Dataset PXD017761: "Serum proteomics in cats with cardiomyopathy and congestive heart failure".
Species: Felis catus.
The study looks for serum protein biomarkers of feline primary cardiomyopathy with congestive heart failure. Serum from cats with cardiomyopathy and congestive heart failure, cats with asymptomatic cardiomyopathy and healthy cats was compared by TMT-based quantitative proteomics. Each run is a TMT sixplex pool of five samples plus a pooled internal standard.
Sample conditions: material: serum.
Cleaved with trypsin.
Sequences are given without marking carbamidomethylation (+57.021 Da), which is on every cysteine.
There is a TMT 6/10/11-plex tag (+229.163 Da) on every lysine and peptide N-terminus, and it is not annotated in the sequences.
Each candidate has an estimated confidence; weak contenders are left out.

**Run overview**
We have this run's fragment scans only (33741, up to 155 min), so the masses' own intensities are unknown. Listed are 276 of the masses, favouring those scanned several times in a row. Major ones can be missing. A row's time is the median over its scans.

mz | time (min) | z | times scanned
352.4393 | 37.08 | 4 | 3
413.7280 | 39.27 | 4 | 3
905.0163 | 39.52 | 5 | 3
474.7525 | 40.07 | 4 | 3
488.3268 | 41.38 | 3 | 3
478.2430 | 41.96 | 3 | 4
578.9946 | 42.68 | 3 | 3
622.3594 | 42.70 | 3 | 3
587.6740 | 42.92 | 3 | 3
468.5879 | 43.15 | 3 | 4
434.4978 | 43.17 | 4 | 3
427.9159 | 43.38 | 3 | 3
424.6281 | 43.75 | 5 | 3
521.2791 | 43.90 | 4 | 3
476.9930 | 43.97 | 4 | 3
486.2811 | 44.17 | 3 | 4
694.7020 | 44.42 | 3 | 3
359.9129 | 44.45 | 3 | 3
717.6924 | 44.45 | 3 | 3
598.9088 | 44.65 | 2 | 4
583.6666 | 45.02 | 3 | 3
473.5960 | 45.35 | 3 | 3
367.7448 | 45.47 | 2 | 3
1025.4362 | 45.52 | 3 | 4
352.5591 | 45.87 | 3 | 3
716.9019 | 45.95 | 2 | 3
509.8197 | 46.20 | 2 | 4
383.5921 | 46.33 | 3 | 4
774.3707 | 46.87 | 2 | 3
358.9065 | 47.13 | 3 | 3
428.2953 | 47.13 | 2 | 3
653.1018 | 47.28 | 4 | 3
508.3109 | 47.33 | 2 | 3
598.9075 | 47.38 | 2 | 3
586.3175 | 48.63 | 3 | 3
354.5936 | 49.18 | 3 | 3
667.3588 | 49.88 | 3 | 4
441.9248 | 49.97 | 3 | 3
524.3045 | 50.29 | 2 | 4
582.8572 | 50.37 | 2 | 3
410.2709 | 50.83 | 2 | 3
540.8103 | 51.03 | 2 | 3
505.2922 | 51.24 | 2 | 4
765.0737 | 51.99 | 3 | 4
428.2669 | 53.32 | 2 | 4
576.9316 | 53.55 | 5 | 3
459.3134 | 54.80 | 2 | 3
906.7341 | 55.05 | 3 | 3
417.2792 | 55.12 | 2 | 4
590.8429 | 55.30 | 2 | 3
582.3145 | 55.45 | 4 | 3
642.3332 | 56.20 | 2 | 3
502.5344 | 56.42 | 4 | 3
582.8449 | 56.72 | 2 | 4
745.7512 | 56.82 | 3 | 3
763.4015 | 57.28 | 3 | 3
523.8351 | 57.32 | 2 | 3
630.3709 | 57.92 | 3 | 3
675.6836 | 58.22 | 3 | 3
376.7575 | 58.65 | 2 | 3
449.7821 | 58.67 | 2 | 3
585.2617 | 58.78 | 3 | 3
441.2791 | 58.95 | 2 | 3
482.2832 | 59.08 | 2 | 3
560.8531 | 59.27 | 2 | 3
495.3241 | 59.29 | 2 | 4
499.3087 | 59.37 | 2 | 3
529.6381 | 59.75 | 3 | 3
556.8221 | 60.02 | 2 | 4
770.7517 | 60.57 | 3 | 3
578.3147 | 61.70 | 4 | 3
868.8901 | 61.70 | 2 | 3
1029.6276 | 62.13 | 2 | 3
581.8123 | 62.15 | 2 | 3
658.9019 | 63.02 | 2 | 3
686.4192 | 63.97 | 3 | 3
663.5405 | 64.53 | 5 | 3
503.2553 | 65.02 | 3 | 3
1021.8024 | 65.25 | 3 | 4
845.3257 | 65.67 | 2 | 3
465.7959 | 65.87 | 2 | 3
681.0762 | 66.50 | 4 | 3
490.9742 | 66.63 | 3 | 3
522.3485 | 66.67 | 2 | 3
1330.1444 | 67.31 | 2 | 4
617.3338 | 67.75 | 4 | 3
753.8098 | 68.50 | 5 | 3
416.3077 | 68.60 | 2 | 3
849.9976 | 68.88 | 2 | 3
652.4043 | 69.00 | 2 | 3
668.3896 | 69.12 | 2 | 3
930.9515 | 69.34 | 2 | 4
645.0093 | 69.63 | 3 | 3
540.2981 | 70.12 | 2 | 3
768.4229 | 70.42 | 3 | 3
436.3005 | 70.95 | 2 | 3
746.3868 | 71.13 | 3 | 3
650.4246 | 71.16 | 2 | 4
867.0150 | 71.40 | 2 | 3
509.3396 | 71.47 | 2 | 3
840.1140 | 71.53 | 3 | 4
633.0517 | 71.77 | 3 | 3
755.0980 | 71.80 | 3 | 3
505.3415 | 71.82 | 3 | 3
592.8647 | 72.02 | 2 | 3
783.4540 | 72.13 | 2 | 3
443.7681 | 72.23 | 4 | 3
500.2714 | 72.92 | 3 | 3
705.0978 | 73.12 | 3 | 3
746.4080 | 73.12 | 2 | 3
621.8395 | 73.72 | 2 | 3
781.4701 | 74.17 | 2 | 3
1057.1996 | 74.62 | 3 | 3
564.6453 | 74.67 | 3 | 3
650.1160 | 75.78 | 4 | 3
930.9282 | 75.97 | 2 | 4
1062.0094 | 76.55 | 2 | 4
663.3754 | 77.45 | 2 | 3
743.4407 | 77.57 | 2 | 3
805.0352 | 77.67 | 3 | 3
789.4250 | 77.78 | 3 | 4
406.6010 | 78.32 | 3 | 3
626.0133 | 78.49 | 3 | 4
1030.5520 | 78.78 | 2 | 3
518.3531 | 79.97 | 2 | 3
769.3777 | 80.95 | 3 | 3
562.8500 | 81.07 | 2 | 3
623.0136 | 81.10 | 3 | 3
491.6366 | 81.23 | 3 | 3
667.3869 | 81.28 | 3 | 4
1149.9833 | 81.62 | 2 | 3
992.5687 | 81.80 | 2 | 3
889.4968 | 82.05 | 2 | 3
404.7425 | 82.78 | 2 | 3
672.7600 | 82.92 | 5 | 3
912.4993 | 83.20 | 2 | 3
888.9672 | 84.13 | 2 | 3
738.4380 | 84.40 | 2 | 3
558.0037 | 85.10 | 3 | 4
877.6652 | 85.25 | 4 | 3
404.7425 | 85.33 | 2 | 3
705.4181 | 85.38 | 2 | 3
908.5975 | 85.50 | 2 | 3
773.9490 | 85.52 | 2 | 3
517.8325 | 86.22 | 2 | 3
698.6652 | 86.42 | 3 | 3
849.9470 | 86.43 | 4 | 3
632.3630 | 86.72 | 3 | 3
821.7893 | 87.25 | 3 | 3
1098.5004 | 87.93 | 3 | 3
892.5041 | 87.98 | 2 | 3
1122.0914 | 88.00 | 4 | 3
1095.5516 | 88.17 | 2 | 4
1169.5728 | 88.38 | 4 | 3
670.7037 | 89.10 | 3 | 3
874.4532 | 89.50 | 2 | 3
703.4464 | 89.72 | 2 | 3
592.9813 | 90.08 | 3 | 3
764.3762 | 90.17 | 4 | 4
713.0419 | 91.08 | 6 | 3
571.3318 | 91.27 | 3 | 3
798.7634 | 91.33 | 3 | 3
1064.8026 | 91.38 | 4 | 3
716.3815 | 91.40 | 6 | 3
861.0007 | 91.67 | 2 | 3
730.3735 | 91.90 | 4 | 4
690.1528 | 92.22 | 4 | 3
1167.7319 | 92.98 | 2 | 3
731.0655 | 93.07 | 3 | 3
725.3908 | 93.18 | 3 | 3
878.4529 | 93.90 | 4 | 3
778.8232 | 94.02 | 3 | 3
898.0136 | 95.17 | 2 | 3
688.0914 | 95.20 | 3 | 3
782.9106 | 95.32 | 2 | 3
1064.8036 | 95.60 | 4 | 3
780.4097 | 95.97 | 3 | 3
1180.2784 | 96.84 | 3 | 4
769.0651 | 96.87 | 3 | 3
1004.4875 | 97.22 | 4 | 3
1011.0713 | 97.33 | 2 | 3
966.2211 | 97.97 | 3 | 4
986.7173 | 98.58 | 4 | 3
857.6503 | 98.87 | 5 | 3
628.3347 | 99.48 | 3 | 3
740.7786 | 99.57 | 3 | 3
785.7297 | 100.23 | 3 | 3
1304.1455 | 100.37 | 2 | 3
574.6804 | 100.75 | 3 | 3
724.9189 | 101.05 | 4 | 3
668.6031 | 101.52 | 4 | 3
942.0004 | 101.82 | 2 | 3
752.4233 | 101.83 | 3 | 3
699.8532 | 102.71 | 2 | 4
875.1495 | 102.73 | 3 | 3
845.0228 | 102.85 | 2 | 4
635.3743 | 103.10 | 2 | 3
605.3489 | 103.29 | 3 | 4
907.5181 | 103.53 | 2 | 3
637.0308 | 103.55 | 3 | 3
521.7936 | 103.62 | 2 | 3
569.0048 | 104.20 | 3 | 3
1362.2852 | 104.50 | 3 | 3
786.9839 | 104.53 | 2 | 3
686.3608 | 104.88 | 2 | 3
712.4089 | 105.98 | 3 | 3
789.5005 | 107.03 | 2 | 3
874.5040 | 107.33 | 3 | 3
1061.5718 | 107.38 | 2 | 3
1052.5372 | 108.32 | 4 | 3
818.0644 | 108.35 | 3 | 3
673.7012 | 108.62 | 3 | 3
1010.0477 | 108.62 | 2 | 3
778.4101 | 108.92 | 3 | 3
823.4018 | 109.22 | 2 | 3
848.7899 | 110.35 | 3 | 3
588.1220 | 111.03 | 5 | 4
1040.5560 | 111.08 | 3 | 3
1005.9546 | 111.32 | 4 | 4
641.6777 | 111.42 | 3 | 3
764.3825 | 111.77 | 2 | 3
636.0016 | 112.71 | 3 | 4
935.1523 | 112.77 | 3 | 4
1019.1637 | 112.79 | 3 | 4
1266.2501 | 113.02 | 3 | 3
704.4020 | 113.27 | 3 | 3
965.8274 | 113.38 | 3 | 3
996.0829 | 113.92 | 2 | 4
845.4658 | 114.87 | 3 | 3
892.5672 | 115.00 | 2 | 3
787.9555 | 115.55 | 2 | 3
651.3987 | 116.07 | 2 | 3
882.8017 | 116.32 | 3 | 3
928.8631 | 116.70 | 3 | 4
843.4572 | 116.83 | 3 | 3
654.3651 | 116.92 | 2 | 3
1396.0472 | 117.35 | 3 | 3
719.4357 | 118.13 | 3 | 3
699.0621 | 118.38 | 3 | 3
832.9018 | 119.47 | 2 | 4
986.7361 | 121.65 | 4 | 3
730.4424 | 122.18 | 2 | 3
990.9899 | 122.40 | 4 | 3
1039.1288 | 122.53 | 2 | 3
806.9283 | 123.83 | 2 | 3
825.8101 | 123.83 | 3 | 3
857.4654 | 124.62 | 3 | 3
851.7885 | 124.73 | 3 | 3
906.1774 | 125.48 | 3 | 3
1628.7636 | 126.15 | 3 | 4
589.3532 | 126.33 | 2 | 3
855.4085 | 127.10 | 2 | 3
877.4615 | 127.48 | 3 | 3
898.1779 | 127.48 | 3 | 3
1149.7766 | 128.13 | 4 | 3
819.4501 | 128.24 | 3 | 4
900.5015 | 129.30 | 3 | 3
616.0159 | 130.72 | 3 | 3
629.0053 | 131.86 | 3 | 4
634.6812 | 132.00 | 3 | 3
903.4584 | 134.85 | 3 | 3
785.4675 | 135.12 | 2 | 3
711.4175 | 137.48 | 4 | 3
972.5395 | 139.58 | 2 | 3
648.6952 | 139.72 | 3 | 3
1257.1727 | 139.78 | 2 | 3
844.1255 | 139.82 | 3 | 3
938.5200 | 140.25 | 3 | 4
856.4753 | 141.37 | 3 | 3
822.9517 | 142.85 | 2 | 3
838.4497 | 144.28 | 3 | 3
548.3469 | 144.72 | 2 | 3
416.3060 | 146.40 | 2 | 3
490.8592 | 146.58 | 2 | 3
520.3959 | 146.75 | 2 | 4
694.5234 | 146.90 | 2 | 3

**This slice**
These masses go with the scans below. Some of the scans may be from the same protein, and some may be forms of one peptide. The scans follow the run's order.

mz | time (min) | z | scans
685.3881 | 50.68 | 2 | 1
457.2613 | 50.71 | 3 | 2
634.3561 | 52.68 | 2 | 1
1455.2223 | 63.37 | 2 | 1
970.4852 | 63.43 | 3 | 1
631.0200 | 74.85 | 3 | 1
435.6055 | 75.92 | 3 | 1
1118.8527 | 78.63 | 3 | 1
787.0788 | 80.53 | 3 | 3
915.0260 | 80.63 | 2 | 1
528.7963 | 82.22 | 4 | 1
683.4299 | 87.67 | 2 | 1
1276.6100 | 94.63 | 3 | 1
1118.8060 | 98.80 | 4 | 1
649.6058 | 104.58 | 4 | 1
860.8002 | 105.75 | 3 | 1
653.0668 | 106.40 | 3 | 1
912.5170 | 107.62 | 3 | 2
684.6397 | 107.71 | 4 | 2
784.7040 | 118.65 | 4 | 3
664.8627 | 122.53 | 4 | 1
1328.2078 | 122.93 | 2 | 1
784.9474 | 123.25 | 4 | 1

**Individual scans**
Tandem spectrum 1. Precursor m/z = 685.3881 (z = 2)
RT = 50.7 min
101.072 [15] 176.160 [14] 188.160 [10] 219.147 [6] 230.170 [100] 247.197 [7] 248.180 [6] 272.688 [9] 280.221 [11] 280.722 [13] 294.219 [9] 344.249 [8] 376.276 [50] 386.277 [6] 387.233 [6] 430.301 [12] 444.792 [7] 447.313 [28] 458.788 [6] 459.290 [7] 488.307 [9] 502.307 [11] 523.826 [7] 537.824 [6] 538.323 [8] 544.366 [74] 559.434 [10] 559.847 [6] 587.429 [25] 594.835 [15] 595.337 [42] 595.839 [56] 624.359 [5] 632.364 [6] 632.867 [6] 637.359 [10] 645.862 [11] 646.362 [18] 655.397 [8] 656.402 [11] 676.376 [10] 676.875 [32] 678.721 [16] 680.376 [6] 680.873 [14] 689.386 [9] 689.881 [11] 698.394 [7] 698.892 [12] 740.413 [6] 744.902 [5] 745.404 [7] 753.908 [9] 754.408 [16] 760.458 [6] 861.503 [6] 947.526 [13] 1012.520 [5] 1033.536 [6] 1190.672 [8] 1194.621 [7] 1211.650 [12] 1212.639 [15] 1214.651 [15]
Likeliest peptide: RQGYEMK (moderate)
Annotation: 101.07 immonium Q, 230.17 cleaved tag, 376.28 y1, 386.28 b1, 676.38 parent-18^2+, 676.88 parent-17^2+

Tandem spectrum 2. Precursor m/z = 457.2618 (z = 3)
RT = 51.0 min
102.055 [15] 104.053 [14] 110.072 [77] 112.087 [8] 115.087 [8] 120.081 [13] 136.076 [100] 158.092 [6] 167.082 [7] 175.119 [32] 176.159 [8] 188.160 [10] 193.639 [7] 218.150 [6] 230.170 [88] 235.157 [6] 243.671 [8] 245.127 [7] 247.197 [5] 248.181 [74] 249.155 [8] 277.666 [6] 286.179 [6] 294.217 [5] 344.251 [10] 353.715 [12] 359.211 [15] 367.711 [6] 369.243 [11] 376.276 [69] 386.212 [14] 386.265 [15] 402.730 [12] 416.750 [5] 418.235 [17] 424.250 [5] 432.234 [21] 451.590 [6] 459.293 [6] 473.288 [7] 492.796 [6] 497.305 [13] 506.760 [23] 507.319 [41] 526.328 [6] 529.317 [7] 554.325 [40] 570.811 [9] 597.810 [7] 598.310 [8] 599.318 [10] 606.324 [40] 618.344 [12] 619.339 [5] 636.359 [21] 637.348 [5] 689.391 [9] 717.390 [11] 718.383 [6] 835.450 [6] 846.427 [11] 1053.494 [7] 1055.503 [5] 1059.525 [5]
Likeliest peptide: RQGYEMK (very strong)
Annotation: 102.06 immonium E, 104.05 immonium M, 112.09 immonium R-17, 136.08 immonium Y, 193.64 b1^2+, 230.17 cleaved tag, 249.16 b2-17^2+, 277.67 b3-17^2+, 286.18 b3^2+, 367.71 b4^2+, 376.28 y1, 432.23 b5^2+, 497.31 b2-17, 507.32 y2, 554.33 b3-17, 618.34 y3-18, 619.34 y3-17, 636.36 y3, 717.39 b4-17, 846.43 b5-17

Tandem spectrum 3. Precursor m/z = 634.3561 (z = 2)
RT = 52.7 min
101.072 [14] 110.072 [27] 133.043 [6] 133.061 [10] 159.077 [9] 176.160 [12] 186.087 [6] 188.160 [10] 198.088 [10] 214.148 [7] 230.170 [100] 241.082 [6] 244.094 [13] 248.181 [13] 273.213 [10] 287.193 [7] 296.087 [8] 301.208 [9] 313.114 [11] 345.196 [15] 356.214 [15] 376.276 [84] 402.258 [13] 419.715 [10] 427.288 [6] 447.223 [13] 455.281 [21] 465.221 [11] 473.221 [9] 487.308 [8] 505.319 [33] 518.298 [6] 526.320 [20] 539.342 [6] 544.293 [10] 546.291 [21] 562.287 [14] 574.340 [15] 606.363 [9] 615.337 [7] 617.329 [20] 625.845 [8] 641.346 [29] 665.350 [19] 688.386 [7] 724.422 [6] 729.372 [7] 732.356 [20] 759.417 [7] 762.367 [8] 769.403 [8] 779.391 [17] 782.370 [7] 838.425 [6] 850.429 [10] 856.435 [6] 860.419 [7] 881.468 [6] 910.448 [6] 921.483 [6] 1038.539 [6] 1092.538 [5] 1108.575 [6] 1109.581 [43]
Likeliest peptide: ANEANYK (strong)
Annotation: 230.17 cleaved tag, 273.21 a1, 301.21 b1, 376.28 y1, 539.34 y2, 544.29 b3, 615.34 b4, 625.85 parent-17^2+, 724.42 y4, 729.37 b5

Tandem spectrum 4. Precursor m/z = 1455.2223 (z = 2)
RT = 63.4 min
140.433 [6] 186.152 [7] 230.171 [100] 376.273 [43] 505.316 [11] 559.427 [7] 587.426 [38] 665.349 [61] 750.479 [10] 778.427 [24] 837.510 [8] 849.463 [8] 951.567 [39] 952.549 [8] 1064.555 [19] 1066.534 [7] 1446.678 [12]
Likeliest peptide: KYSNPSNCYSGESQAICEK (very strong)
Annotation: 230.17 cleaved tag, 376.27 y1, 505.32 y2, 559.43 a1, 587.43 b1, 665.35 y3, 750.48 b2, 778.43 y4, 837.51 b3, 849.46 y5, 951.57 b4, 1064.56 y7, 1446.68 parent-17^2+

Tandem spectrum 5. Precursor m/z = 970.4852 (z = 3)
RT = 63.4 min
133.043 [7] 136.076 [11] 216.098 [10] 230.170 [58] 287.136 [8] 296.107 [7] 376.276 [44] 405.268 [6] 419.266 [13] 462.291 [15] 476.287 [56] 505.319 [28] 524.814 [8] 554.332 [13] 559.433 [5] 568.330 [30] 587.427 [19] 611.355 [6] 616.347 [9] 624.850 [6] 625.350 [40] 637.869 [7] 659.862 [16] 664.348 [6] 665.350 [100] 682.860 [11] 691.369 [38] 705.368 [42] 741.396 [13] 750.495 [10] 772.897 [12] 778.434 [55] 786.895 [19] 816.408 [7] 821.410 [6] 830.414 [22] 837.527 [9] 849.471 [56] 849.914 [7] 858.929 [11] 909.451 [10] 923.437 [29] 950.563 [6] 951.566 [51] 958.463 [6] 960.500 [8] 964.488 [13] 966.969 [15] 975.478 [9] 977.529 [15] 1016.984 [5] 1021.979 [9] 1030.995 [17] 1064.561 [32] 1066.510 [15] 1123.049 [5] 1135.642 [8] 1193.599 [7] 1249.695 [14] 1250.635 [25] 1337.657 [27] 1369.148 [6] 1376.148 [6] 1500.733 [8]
Same neutral mass as scan 4, in a different charge state and at about the same time. Shared peaks include that scan's b3, b4, y1, y2, y3, y4, y5 and y7.
Likeliest peptide: KYSNPSNCYSGESQAICEK (very strong)
Annotation: 133.04 immonium C(cam), 136.08 immonium Y, 216.10 int SQ, 230.17 cleaved tag, 287.14 int SQA, 376.28 y1, 419.27 b3^2+, 476.29 b4^2+, 505.32 y2, 524.81 b5^2+, 559.43 a1, 568.33 b6^2+, 587.43 b1, 616.35 b7-18^2+, 625.35 b7^2+, 665.35 y3, 705.37 b8^2+, 750.50 b2, 778.43 y4, 786.90 b9^2+, 821.41 b10-18^2+, 830.41 b10^2+, 837.53 b3, 849.47 y5, 849.91 b11-18^2+, 858.93 b11^2+, 951.57 b4, 960.50 y6-17, 964.49 parent-18^3+, 966.97 b13^2+, 977.53 y6, 1021.98 b14-18^2+, 1031.00 b14^2+, 1064.56 y7, 1066.51 b15^2+, 1123.05 b16^2+, 1135.64 b6, 1193.60 y8, 1249.70 b7, 1250.64 y9, 1337.66 y10, 1500.73 y11

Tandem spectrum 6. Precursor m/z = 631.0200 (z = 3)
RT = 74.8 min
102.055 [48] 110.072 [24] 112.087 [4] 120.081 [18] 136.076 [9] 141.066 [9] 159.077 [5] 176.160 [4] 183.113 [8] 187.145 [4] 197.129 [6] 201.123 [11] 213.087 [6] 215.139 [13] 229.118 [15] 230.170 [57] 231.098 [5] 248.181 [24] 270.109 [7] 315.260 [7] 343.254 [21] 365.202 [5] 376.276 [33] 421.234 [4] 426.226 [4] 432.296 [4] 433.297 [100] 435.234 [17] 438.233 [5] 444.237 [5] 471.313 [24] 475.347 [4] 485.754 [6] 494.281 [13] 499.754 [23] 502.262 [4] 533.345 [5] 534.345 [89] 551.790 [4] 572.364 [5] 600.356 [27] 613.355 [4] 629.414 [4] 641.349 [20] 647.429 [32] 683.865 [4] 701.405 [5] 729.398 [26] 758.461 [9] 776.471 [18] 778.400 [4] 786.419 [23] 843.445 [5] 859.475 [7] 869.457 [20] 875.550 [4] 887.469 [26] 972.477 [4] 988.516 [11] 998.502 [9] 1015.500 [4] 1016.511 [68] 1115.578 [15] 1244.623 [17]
Likeliest peptide: IQEEGTEVELTGK (very strong)
Annotation: 102.06 immonium E, 141.07 int GT-18, 159.08 int GT, 187.15 int LT-28, 197.13 int LT-18, 201.12 int EV-28, 213.09 int TE-18, 215.14 int LT, 229.12 int EV, 230.17 cleaved tag, 231.10 int TE, 315.26 a1, 343.25 b1, 376.28 y1, 433.30 y2, 471.31 b2, 494.28 y7-17^2+, 534.35 y3, 572.36 a3, 600.36 b3, 629.41 y4-18, 647.43 y4, 701.41 a4, 729.40 b4, 758.46 y5-18, 776.47 y5, 786.42 b5, 859.48 a6, 869.46 b6-18, 887.47 b6, 988.52 a7, 998.50 b7-18, 1016.51 b7, 1115.58 b8, 1244.62 b9

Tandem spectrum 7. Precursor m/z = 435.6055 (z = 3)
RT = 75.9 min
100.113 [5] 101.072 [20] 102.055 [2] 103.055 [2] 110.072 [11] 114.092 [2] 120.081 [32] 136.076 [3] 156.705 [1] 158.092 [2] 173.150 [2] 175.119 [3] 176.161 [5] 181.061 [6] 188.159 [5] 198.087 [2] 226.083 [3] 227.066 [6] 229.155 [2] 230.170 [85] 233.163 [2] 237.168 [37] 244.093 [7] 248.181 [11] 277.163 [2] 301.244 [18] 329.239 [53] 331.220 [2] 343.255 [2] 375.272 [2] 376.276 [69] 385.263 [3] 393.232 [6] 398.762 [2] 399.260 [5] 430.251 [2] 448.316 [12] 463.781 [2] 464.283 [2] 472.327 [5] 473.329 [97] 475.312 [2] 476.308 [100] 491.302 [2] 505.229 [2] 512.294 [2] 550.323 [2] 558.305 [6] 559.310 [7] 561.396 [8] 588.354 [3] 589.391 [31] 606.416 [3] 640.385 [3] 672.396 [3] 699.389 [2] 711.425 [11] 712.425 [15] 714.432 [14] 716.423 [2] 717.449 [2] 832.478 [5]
Likeliest peptide: VFIQDPK (very strong)
Annotation: 101.07 immonium Q, 120.08 immonium F, 230.17 cleaved tag, 237.17 y2^2+, 244.09 int QD, 301.24 a1, 329.24 b1, 376.28 y1, 448.32 a2, 473.33 y2, 476.31 b2, 561.40 a3, 588.35 y3, 589.39 b3, 699.39 y4-17, 717.45 b4, 832.48 b5

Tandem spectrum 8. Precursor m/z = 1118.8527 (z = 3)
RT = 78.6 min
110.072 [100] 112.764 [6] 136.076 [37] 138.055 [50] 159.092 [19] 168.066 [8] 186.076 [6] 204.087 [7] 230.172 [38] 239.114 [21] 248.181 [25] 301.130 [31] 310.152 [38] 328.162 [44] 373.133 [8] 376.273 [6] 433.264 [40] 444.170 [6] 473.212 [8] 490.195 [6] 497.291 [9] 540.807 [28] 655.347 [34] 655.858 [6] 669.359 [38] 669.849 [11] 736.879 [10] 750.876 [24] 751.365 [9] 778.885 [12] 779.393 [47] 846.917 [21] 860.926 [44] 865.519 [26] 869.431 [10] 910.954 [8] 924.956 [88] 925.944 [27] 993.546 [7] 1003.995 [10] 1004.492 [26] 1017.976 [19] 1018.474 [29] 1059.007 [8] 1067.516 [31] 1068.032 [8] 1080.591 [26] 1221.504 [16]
Likeliest peptide: YKDQSPCYGYQWVSAENEEAYHTA (strong)
Annotation: 110.07 immonium H, 136.08 immonium Y, 159.09 immonium W, 230.17 cleaved tag, 239.11 int HT, 301.13 int YH, 310.15 y3-18, 328.16 y3, 373.13 int ENE, 433.26 b3^2+, 444.17 int AENE, 473.21 y4-18, 497.29 b4^2+, 540.81 b5^2+, 669.36 b7^2+, 750.88 b8^2+, 779.39 b9^2+, 860.93 b10^2+, 865.52 b3, 924.96 b11^2+, 1059.01 b13-17^2+, 1067.52 b13^2+, 1080.59 b5, 1221.50 y11

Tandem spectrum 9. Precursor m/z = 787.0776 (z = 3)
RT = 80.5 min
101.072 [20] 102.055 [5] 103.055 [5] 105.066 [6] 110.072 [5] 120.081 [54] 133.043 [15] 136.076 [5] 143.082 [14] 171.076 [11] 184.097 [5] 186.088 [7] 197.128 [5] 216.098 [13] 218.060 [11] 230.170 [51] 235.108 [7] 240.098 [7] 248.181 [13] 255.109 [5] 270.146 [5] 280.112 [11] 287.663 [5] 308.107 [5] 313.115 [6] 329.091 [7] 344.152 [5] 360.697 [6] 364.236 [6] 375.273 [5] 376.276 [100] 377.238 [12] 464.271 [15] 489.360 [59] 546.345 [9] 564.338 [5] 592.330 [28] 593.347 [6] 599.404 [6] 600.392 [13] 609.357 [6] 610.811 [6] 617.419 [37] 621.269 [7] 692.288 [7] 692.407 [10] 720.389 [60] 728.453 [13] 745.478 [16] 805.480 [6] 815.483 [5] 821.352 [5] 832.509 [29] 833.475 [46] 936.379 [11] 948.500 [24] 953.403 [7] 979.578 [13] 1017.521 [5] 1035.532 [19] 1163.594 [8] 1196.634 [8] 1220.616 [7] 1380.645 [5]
Likeliest peptide: FSQQLN[Deamidated]SQGCFSQQIK (very strong)
Annotation: 101.07 immonium Q, 120.08 immonium F, 133.04 immonium C(cam), 186.09 int QG, 216.10 int SQ, 218.06 int GC, 230.17 cleaved tag, 235.11 int FS, 280.11 int CF-28, 308.11 int CF, 376.28 y1, 377.24 b1, 464.27 b2, 489.36 y2, 564.34 a3, 592.33 b3, 600.39 y3-17, 617.42 y3, 720.39 b4, 728.45 y4-17, 745.48 y4, 805.48 a5, 815.48 y5-17, 832.51 y5, 833.48 b5, 948.50 b6, 979.58 y6, 1017.52 b7-18, 1035.53 b7, 1163.59 b8, 1196.63 y8, 1220.62 b9, 1380.65 b10

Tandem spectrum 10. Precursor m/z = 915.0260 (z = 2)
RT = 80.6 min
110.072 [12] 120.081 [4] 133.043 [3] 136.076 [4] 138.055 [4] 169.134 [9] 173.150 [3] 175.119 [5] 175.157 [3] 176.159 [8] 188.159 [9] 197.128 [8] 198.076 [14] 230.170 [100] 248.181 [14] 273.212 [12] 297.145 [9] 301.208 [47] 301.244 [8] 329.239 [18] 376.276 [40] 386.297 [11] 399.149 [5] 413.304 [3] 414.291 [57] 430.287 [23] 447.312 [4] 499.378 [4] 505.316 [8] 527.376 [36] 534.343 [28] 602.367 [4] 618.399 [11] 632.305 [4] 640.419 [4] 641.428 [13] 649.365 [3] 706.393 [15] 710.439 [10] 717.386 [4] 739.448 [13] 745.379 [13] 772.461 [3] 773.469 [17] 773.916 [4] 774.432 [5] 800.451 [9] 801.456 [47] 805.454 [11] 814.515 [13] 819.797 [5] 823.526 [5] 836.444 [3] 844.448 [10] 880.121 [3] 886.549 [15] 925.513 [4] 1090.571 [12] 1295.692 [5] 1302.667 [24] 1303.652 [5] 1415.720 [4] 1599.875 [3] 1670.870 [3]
Likeliest peptide: AILPDGEVVGDSAK (very strong)
Annotation: 230.17 cleaved tag, 273.21 a1, 301.21 b1, 376.28 y1, 386.30 a2, 399.15 int PDGE, 414.29 b2, 430.29 y2-17, 447.31 y2, 499.38 a3, 527.38 b3, 534.34 y3, 649.37 y4, 706.39 y5, 739.45 b5, 805.45 y6, 925.51 b7, 1295.69 b11, 1302.67 y11

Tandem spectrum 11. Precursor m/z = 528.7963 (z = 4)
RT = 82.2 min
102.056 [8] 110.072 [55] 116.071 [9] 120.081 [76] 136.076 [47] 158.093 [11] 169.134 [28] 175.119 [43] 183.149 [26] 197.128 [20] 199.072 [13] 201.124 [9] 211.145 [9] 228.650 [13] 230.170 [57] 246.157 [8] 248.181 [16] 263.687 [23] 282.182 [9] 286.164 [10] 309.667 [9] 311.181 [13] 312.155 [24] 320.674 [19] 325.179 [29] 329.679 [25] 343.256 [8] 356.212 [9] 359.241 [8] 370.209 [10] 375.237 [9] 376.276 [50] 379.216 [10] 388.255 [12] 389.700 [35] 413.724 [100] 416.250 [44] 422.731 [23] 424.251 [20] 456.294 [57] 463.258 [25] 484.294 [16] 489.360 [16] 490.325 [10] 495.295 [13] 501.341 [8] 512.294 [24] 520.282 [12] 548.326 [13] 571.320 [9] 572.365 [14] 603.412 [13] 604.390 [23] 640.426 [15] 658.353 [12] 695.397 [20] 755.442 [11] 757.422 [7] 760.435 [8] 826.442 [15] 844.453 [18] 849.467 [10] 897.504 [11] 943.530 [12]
Likeliest peptide: GHFSVSVPVDTDIAPIAR as its M+2 isotope (very strong)
Annotation: 110.07 immonium H, 120.08 immonium F, 158.09 y1-17, 169.13 int VP-28, 175.12 y1, 183.15 int PI-28, 197.13 int VP, 211.15 int PI, 228.65 y4^2+, 230.17 cleaved tag, 246.16 y2, 282.18 int IAP, 286.16 b3^2+, 312.16 int PVD, 320.67 b4-18^2+, 329.68 b4^2+, 359.24 y3, 370.21 b5-18^2+, 379.22 b5^2+, 413.72 b6-18^2+, 422.73 b6^2+, 424.25 b2, 456.29 y4, 463.26 b7-18^2+, 571.32 b3, 658.35 b4, 755.44 y7, 757.42 b5, 826.44 b6-18, 844.45 b6, 943.53 b7

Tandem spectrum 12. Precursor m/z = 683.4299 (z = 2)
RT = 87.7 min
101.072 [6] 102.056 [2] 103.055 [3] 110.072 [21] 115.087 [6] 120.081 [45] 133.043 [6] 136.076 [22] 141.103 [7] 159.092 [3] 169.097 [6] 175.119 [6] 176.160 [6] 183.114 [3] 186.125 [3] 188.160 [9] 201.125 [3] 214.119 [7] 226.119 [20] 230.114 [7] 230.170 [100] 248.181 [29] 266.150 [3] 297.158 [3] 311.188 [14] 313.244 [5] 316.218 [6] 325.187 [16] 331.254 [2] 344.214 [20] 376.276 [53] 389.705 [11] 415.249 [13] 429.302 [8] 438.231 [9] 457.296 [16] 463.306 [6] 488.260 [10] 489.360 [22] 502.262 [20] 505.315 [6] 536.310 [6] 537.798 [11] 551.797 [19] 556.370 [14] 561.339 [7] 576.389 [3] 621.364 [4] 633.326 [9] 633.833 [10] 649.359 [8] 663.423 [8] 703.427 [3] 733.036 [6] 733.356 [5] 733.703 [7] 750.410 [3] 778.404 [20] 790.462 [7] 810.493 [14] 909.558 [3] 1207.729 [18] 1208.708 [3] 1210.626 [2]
Likeliest peptide: NLVFSLSK (very strong)
Annotation: 120.08 immonium F, 230.17 cleaved tag, 316.22 a1, 344.21 b1, 376.28 y1, 429.30 a2, 457.30 b2, 463.31 y2, 556.37 b3, 576.39 y3, 663.42 y4, 703.43 b4, 790.46 b5, 810.49 y5, 909.56 y6

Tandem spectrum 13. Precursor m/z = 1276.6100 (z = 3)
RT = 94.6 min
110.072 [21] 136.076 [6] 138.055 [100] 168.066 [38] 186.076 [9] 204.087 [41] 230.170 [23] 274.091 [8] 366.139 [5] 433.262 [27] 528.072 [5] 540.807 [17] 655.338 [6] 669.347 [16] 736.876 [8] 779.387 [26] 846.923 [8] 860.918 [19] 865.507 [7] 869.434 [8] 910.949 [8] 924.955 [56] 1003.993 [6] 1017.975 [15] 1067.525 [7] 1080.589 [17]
Relative to scan 8, the neutral mass is about 473.27 Da heavier. Recurring here: scan 8's b3^2+, b5, b5^2+, b7^2+, b9^2+, b10^2+, b11^2+ and b13^2+.
Likeliest peptide: YKDQSPCYGYQWVSAENEEAYHTANLVF (strong)
Annotation: 110.07 immonium H, 136.08 immonium Y, 230.17 cleaved tag, 433.26 b3^2+, 540.81 b5^2+, 669.35 b7^2+, 779.39 b9^2+, 860.92 b10^2+, 865.51 b3, 924.96 b11^2+, 1017.98 b12^2+, 1067.53 b13^2+, 1080.59 b5

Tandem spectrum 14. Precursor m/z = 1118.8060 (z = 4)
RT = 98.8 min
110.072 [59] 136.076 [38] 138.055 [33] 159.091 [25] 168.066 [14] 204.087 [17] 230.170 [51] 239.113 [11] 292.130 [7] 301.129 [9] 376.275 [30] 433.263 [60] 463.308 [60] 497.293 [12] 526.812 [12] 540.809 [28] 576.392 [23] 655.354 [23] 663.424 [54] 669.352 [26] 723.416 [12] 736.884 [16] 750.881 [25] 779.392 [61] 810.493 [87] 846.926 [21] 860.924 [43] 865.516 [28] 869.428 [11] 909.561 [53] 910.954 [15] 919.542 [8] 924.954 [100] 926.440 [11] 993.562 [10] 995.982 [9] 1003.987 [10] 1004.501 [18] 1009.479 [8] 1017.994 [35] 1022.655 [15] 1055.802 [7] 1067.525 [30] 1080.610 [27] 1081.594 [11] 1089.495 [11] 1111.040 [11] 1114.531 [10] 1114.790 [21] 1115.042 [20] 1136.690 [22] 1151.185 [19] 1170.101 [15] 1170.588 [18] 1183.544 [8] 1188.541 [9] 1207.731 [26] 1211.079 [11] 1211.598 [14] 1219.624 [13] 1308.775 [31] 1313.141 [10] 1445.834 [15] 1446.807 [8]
Relative to scan 13, the neutral mass is about 644.39 Da heavier. Shared peaks include scan 13's b5, b5^2+, b7^2+, b9^2+, b10^2+, b11^2+, b12^2+ and b13^2+.
Likeliest peptide: YKDQSPCYGYQWVSAENEEAYHTANLVFSLSK (very strong)
Annotation: 110.07 immonium H, 136.08 immonium Y, 159.09 immonium W, 230.17 cleaved tag, 239.11 int HT, 292.13 int YQ, 301.13 int YH, 376.28 y1, 433.26 b3^2+, 463.31 y2, 497.29 b4^2+, 540.81 b5^2+, 576.39 y3, 663.42 y4, 669.35 b7^2+, 723.42 y11^2+, 750.88 b8^2+, 779.39 b9^2+, 810.49 y5, 860.92 b10^2+, 865.52 b3, 909.56 y6, 924.95 b11^2+, 1009.48 b12-17^2+, 1017.99 b12^2+, 1022.66 y7, 1067.53 b13^2+, 1080.61 b5, 1111.04 b14^2+, 1136.69 y8, 1170.10 y19^2+, 1207.73 y9, 1211.08 b16^2+, 1219.62 y20^2+, 1308.78 y10, 1445.83 y11

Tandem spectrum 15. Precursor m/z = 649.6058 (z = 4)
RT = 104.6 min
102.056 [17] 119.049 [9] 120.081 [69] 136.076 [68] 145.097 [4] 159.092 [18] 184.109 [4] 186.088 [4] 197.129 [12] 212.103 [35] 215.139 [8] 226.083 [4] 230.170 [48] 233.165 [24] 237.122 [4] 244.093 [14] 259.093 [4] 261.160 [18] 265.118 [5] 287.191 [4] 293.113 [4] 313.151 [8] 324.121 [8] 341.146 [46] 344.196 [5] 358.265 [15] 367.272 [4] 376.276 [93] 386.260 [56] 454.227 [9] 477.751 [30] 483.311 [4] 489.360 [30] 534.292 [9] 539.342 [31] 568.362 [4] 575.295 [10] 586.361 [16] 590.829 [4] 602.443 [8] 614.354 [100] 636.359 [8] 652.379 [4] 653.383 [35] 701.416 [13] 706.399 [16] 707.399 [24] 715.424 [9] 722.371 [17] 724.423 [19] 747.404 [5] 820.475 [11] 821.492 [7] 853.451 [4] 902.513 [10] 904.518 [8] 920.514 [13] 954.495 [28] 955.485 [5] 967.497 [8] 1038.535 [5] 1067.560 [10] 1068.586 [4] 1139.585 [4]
Against scan 3, the neutral mass is about 1327.70 Da heavier. Shared peaks include scan 3's y1, y2 and y4.
Likeliest peptide: GVPM[Oxidation]PNELIFITANEANYK (weak); GVPMP[Oxidation]NELIFITANEANYK (very weak)
Annotation, assuming the first: 102.06 immonium E, 120.08 immonium F, 136.08 immonium Y, 230.17 cleaved tag, 287.19 b1, 341.15 int PNE, 358.27 a2, 376.28 y1, 386.26 b2, 454.23 int PNEL, 483.31 b3, 539.34 y2, 636.36 y3-17, 653.38 y3, 707.40 y4-17, 724.42 y4, 853.45 y5, 967.50 y6, 1038.54 y7, 1139.59 y8

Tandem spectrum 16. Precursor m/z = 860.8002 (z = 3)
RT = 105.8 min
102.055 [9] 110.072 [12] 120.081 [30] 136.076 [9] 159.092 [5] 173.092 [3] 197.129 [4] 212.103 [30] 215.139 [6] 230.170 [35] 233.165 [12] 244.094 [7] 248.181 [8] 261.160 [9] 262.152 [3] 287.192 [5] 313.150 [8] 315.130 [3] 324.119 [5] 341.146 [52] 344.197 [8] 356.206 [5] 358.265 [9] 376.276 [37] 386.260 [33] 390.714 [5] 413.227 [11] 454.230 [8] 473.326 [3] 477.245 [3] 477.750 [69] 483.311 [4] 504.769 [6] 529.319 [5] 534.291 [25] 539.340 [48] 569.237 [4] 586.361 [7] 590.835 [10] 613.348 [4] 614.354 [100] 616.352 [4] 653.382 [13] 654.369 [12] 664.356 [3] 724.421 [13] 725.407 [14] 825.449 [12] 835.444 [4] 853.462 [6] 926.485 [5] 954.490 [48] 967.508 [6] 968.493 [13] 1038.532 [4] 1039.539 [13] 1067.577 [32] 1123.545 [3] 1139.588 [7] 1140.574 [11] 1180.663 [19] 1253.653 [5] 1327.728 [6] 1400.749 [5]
Relative to scan 3, this peptide measures about 1312.68 Da heavier. The peaks in common include scan 3's y1, y2 and y4.
Likeliest peptide: GVPMPNELIFITAN[Deamidated]EANYK (strong)
Annotation: 102.06 immonium E, 120.08 immonium F, 136.08 immonium Y, 173.09 int TA, 197.13 int VP, 212.10 int PN, 215.14 int IT, 230.17 cleaved tag, 233.17 int IF-28, 244.09 int NE, 261.16 int IF, 287.19 b1, 315.13 int EAN, 341.15 int PNE, 358.27 a2, 376.28 y1, 386.26 b2, 454.23 int PNEL, 483.31 b3, 539.34 y2, 569.24 int PMPNE, 586.36 a4, 614.35 b4, 653.38 y3, 724.42 y4, 825.45 b6, 835.44 y5-18, 853.46 y5, 926.49 y14-18^2+, 954.49 b7, 968.49 y6, 1067.58 b8, 1123.55 y8-17, 1140.57 y8, 1180.66 b9, 1253.65 y9, 1327.73 b10

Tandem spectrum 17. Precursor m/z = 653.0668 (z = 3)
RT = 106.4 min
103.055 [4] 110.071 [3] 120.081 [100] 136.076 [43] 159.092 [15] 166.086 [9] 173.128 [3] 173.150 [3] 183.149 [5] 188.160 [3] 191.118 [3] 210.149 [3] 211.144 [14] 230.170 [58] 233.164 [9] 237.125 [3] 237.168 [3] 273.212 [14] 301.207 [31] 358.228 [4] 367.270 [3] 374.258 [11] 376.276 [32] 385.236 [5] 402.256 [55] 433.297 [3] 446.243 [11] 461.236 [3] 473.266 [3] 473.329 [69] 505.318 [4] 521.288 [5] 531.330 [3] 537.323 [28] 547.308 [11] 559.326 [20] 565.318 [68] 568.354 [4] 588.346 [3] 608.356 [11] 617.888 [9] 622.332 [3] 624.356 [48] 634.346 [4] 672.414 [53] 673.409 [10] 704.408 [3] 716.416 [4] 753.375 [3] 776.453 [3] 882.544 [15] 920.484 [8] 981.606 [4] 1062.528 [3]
Compared with scan 7, the neutral mass is about 652.38 Da heavier. Recurring here: that scan's y1, y2, y2^2+ and y3. Moved by the same mass: that scan's b1 to 981.61 (b7 here).
Likeliest peptide: SELIPLVFIQDPK (very strong)
Annotation: 120.08 immonium F, 230.17 cleaved tag, 237.17 y2^2+, 376.28 y1, 446.24 b2, 473.33 y2, 531.33 a3, 559.33 b3, 588.35 y3, 672.41 b4, 716.42 y4, 882.54 b6, 981.61 b7

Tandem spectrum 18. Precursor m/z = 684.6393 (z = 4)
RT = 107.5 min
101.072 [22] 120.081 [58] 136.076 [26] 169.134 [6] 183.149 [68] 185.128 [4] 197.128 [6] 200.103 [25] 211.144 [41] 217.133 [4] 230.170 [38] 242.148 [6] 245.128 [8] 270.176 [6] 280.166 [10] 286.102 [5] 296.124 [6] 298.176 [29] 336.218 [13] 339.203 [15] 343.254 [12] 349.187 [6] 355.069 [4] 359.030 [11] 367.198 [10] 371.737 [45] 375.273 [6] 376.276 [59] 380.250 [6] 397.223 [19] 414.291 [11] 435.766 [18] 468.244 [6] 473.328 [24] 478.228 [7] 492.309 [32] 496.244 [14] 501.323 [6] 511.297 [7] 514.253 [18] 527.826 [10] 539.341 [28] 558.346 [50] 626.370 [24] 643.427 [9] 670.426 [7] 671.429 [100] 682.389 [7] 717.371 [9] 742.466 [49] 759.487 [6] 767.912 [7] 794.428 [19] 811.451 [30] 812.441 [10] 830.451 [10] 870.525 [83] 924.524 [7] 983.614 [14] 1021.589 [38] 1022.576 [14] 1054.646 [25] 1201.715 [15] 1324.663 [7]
Likeliest peptide: LASGLAQLAFPLSSEPIQGSYK (very strong)
Annotation: 101.07 immonium Q, 120.08 immonium F, 136.08 immonium Y, 183.15 int PL-28, 185.13 int LA, 200.10 int AQ, 211.14 int PL, 217.13 int FP-28, 230.17 cleaved tag, 242.15 int QL, 245.13 int FP, 270.18 y2^2+, 280.17 int PLS-18, 298.18 int PLS, 339.20 int PIQ, 343.25 b1, 376.28 y1, 397.22 y5-18^2+, 414.29 b2, 468.24 int EPIQ, 473.33 a3, 501.32 b3, 511.30 y7^2+, 514.25 int PLSSE, 539.34 y2, 558.35 b4, 626.37 y3, 671.43 b5, 742.47 b6, 767.91 y12^2+, 794.43 y5-17, 811.45 y5, 870.53 b7, 983.61 b8, 1021.59 y7, 1054.65 b9, 1201.72 b10

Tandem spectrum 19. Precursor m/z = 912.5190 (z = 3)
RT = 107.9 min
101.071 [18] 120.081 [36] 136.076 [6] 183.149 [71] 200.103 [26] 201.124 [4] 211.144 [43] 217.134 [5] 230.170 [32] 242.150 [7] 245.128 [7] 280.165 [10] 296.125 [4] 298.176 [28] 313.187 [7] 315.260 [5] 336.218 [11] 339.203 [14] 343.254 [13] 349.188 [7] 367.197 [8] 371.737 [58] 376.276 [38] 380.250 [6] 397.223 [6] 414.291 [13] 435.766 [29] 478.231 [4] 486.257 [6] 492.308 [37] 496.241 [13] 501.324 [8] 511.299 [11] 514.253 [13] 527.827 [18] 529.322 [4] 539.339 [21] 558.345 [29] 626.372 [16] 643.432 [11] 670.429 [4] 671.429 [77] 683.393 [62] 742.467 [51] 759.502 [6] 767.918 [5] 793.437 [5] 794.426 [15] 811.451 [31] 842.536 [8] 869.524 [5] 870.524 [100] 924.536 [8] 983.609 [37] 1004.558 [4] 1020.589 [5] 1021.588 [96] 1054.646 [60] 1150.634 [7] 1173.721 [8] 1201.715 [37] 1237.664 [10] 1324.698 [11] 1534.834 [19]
Same neutral mass as scan 18, at another charge and at about the same time. Shared peaks include that scan's b10, y1, y2, y3, y5, y7, y7^2+ and y12^2+.
Likeliest peptide: LASGLAQLAFPLSSEPIQGSYK (very strong)
Annotation: 101.07 immonium Q, 120.08 immonium F, 136.08 immonium Y, 183.15 int PL-28, 200.10 int AQ, 201.12 int LS, 211.14 int PL, 217.13 int FP-28, 230.17 cleaved tag, 242.15 int QL, 245.13 int FP, 280.17 int PLS-18, 298.18 int PLS, 313.19 int LAQ, 315.26 a1, 339.20 int PIQ, 343.25 b1, 376.28 y1, 397.22 y5-18^2+, 414.29 b2, 501.32 b3, 511.30 y7^2+, 514.25 int PLSSE, 539.34 y2, 558.35 b4, 626.37 y3, 643.43 a5, 671.43 b5, 683.39 y4, 742.47 b6, 767.92 y12^2+, 793.44 y5-18, 794.43 y5-17, 811.45 y5, 842.54 a7, 870.52 b7, 924.54 y6, 983.61 b8, 1004.56 y7-17, 1021.59 y7, 1054.65 b9, 1150.63 y8, 1173.72 a10, 1201.72 b10, 1237.66 y9, 1324.70 y10, 1534.83 y12

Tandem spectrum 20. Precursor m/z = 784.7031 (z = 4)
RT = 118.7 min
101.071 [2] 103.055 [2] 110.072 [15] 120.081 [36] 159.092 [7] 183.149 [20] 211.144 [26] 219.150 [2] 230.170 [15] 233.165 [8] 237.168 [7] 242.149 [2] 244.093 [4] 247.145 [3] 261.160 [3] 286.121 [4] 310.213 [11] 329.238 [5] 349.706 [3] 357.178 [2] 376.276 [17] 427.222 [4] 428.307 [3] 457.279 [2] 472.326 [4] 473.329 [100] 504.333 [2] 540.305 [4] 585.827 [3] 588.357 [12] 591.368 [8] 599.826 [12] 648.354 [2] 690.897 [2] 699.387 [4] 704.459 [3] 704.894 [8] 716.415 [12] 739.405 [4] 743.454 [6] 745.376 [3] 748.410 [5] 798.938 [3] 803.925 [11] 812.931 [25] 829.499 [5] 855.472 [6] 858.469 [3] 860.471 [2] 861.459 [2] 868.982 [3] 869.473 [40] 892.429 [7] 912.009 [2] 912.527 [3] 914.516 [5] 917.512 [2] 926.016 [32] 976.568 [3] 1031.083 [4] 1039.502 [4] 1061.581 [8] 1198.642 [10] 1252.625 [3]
Against scan 17, this peptide measures about 1178.60 Da heavier. Recurring here: scan 17's y1, y2, y2^2+, y3 and y4.
Likeliest peptide: VVSLDGNFHPLSELIPLVFIQDPK (very strong)
Annotation: 101.07 immonium Q, 110.07 immonium H, 120.08 immonium F, 183.15 int PL-28, 211.14 int PL, 219.15 int VF-28, 230.17 cleaved tag, 233.17 int FI-28, 237.17 y2^2+, 242.15 int IQ, 244.09 int QD, 247.15 int VF, 261.16 int FI, 310.21 int PLV, 329.24 b1, 349.71 y4-18^2+, 357.18 int IQD, 376.28 y1, 427.22 int PLSE, 428.31 b2, 457.28 int PLVF, 473.33 y2, 540.31 int PLSEL, 588.36 y3, 599.83 b9^2+, 648.35 b10^2+, 699.39 y4-17, 704.89 b11^2+, 716.42 y4, 739.41 b12-18^2+, 743.45 b5, 748.41 b12^2+, 803.93 b13-18^2+, 812.93 b13^2+, 829.50 y5, 860.47 b14-18^2+, 869.47 b14^2+, 914.52 b7, 926.02 b15^2+, 976.57 y6, 1031.08 b17^2+, 1061.58 b8, 1198.64 b9

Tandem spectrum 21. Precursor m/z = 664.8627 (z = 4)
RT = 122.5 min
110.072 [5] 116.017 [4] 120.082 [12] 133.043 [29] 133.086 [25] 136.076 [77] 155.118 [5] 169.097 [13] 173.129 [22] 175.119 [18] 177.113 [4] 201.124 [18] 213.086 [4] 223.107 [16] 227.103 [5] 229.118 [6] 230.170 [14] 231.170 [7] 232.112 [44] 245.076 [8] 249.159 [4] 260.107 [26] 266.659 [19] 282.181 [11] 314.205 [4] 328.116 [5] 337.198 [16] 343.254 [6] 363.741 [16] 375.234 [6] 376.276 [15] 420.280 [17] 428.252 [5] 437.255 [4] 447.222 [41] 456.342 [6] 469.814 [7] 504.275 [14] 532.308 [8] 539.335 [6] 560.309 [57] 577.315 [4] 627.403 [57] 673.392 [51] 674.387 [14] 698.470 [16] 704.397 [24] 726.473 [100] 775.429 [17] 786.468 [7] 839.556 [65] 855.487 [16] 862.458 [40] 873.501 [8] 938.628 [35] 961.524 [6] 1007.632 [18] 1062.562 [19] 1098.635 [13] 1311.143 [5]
Likeliest peptide: GCILLSYLDETVTVSASLESLR as its M+1 isotope (very strong)
Annotation: 133.04 immonium C(cam), 136.08 immonium Y, 175.12 y1, 230.17 cleaved tag, 314.21 int LLS, 375.23 y3, 447.22 b2, 504.28 y4, 532.31 a3, 560.31 b3, 673.39 b4, 704.40 y6, 775.43 y7, 786.47 b5, 855.49 b6-18, 862.46 y8, 873.50 b6, 961.52 y9, 1062.56 y10

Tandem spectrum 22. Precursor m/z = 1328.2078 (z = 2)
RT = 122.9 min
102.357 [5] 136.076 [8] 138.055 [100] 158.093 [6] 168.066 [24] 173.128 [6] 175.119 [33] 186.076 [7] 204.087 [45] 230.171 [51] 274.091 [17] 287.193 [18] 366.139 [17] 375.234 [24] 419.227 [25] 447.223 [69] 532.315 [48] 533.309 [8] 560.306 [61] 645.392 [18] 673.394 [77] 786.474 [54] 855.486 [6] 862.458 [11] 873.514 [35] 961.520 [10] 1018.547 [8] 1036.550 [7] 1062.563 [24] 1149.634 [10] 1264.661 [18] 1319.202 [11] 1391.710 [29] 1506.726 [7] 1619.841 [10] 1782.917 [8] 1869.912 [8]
Likeliest peptide: GCILLSYLDETVTVSASLESLR (very strong)
Annotation: 136.08 immonium Y, 158.09 y1-17, 175.12 y1, 230.17 cleaved tag, 287.19 b1, 375.23 y3, 419.23 a2, 447.22 b2, 532.32 a3, 560.31 b3, 645.39 a4, 673.39 b4, 786.47 b5, 855.49 b6-18, 862.46 y8, 873.51 b6, 961.52 y9, 1018.55 b7-18, 1036.55 b7, 1062.56 y10, 1149.63 b8, 1264.66 b9, 1319.20 parent-18^2+, 1391.71 y13, 1619.84 y15, 1782.92 y16, 1869.91 y17

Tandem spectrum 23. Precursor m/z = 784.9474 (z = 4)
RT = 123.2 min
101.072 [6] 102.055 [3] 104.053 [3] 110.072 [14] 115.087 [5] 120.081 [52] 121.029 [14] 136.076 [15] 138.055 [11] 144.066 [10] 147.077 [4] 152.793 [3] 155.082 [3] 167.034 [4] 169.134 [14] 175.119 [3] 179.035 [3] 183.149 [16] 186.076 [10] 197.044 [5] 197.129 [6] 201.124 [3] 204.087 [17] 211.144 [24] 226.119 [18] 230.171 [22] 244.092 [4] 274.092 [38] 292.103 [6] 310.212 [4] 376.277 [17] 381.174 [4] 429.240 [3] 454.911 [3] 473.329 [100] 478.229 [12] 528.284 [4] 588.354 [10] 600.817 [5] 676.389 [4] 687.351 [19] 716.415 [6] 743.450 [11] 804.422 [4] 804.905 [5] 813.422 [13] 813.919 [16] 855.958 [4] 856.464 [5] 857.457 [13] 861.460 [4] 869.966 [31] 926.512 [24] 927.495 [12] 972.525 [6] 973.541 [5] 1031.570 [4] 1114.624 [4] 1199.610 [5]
Relative to scan 20, the neutral mass is about 0.98 Da heavier. Recurring here: scan 20's b5, y1, y2, y3 and y4. Moved by the same mass, divided by the ion's charge: that scan's b9 to 1199.61, b13^2+ to 813.42, b14^2+ to 869.97, b15^2+ to 926.51, b17^2+ to 1031.57.
Likeliest peptide: VVSLDGN[Deamidated]FHPLSELIPLVFIQDPK (strong)
Annotation: 101.07 immonium Q, 102.06 immonium E, 110.07 immonium H, 120.08 immonium F, 183.15 int PL-28, 201.12 int SL, 211.14 int PL, 230.17 cleaved tag, 244.09 int QD, 310.21 int PLV, 376.28 y1, 473.33 y2, 588.35 y3, 716.42 y4, 743.45 b5, 804.42 b13-18^2+, 804.91 b13-17^2+, 813.42 b13^2+, 813.92 b13^2+ 13C, 861.46 b14-17^2+, 869.97 b14^2+, 926.51 b15^2+, 1031.57 b17^2+, 1199.61 b9

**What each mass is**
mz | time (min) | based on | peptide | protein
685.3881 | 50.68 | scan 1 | RQGYEMK (uncertain) | A2M, if the peptide is right
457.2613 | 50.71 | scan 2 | RQGYEMK | A2M
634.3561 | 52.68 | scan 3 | ANEANYK | A2M
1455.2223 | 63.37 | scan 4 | KYSNPSNCYSGESQAICEK | A2M
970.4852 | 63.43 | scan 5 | KYSNPSNCYSGESQAICEK | A2M
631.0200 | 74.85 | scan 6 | IQEEGTEVELTGK | A2M
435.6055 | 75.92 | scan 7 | VFIQDPK | A2M
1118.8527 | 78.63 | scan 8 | YKDQSPCYGYQWVSAENEEAYHTA | A2M
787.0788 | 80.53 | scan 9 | FSQQLN[Deamidated]SQGCFSQQIK | A2M
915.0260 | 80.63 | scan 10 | AILPDGEVVGDSAK | A2M
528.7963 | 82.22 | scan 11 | GHFSVSVPVDTDIAPIAR as its M+2 isotope | A2M
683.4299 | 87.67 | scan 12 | NLVFSLSK | A2M
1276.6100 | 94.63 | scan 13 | YKDQSPCYGYQWVSAENEEAYHTANLVF | A2M
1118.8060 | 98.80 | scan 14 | YKDQSPCYGYQWVSAENEEAYHTANLVFSLSK | A2M
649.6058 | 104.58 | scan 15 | GVPM[Oxidation]PNELIFITANEANYK (site uncertain) | A2M
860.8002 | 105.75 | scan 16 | GVPMPNELIFITAN[Deamidated]EANYK | A2M
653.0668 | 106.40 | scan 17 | SELIPLVFIQDPK | A2M
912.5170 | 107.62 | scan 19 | LASGLAQLAFPLSSEPIQGSYK | A2M
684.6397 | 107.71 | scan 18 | LASGLAQLAFPLSSEPIQGSYK | A2M
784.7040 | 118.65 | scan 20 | VVSLDGNFHPLSELIPLVFIQDPK | A2M
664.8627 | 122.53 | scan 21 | GCILLSYLDETVTVSASLESLR as its M+1 isotope | A2M
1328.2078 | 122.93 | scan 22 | GCILLSYLDETVTVSASLESLR | A2M
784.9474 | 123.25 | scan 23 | VVSLDGN[Deamidated]FHPLSELIPLVFIQDPK | A2M

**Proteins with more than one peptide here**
- Scans 2, 3, 4, 5, 6, 7, 8, 9, 10, 11, 12, 13, 14, 15, 16, 17, 18, 19, 20, 21, 22 and 23: 17 peptides of Alpha-2-macroglobulin (A2M, A0ABI7YCN6). These scans cover residues 36-57, 137-160, 172-193, 260-294, 302-308, 315-327, 365-383, 414-445, 511-528 and 533-546 of its 1464 residues. Scan 1 may belong here too.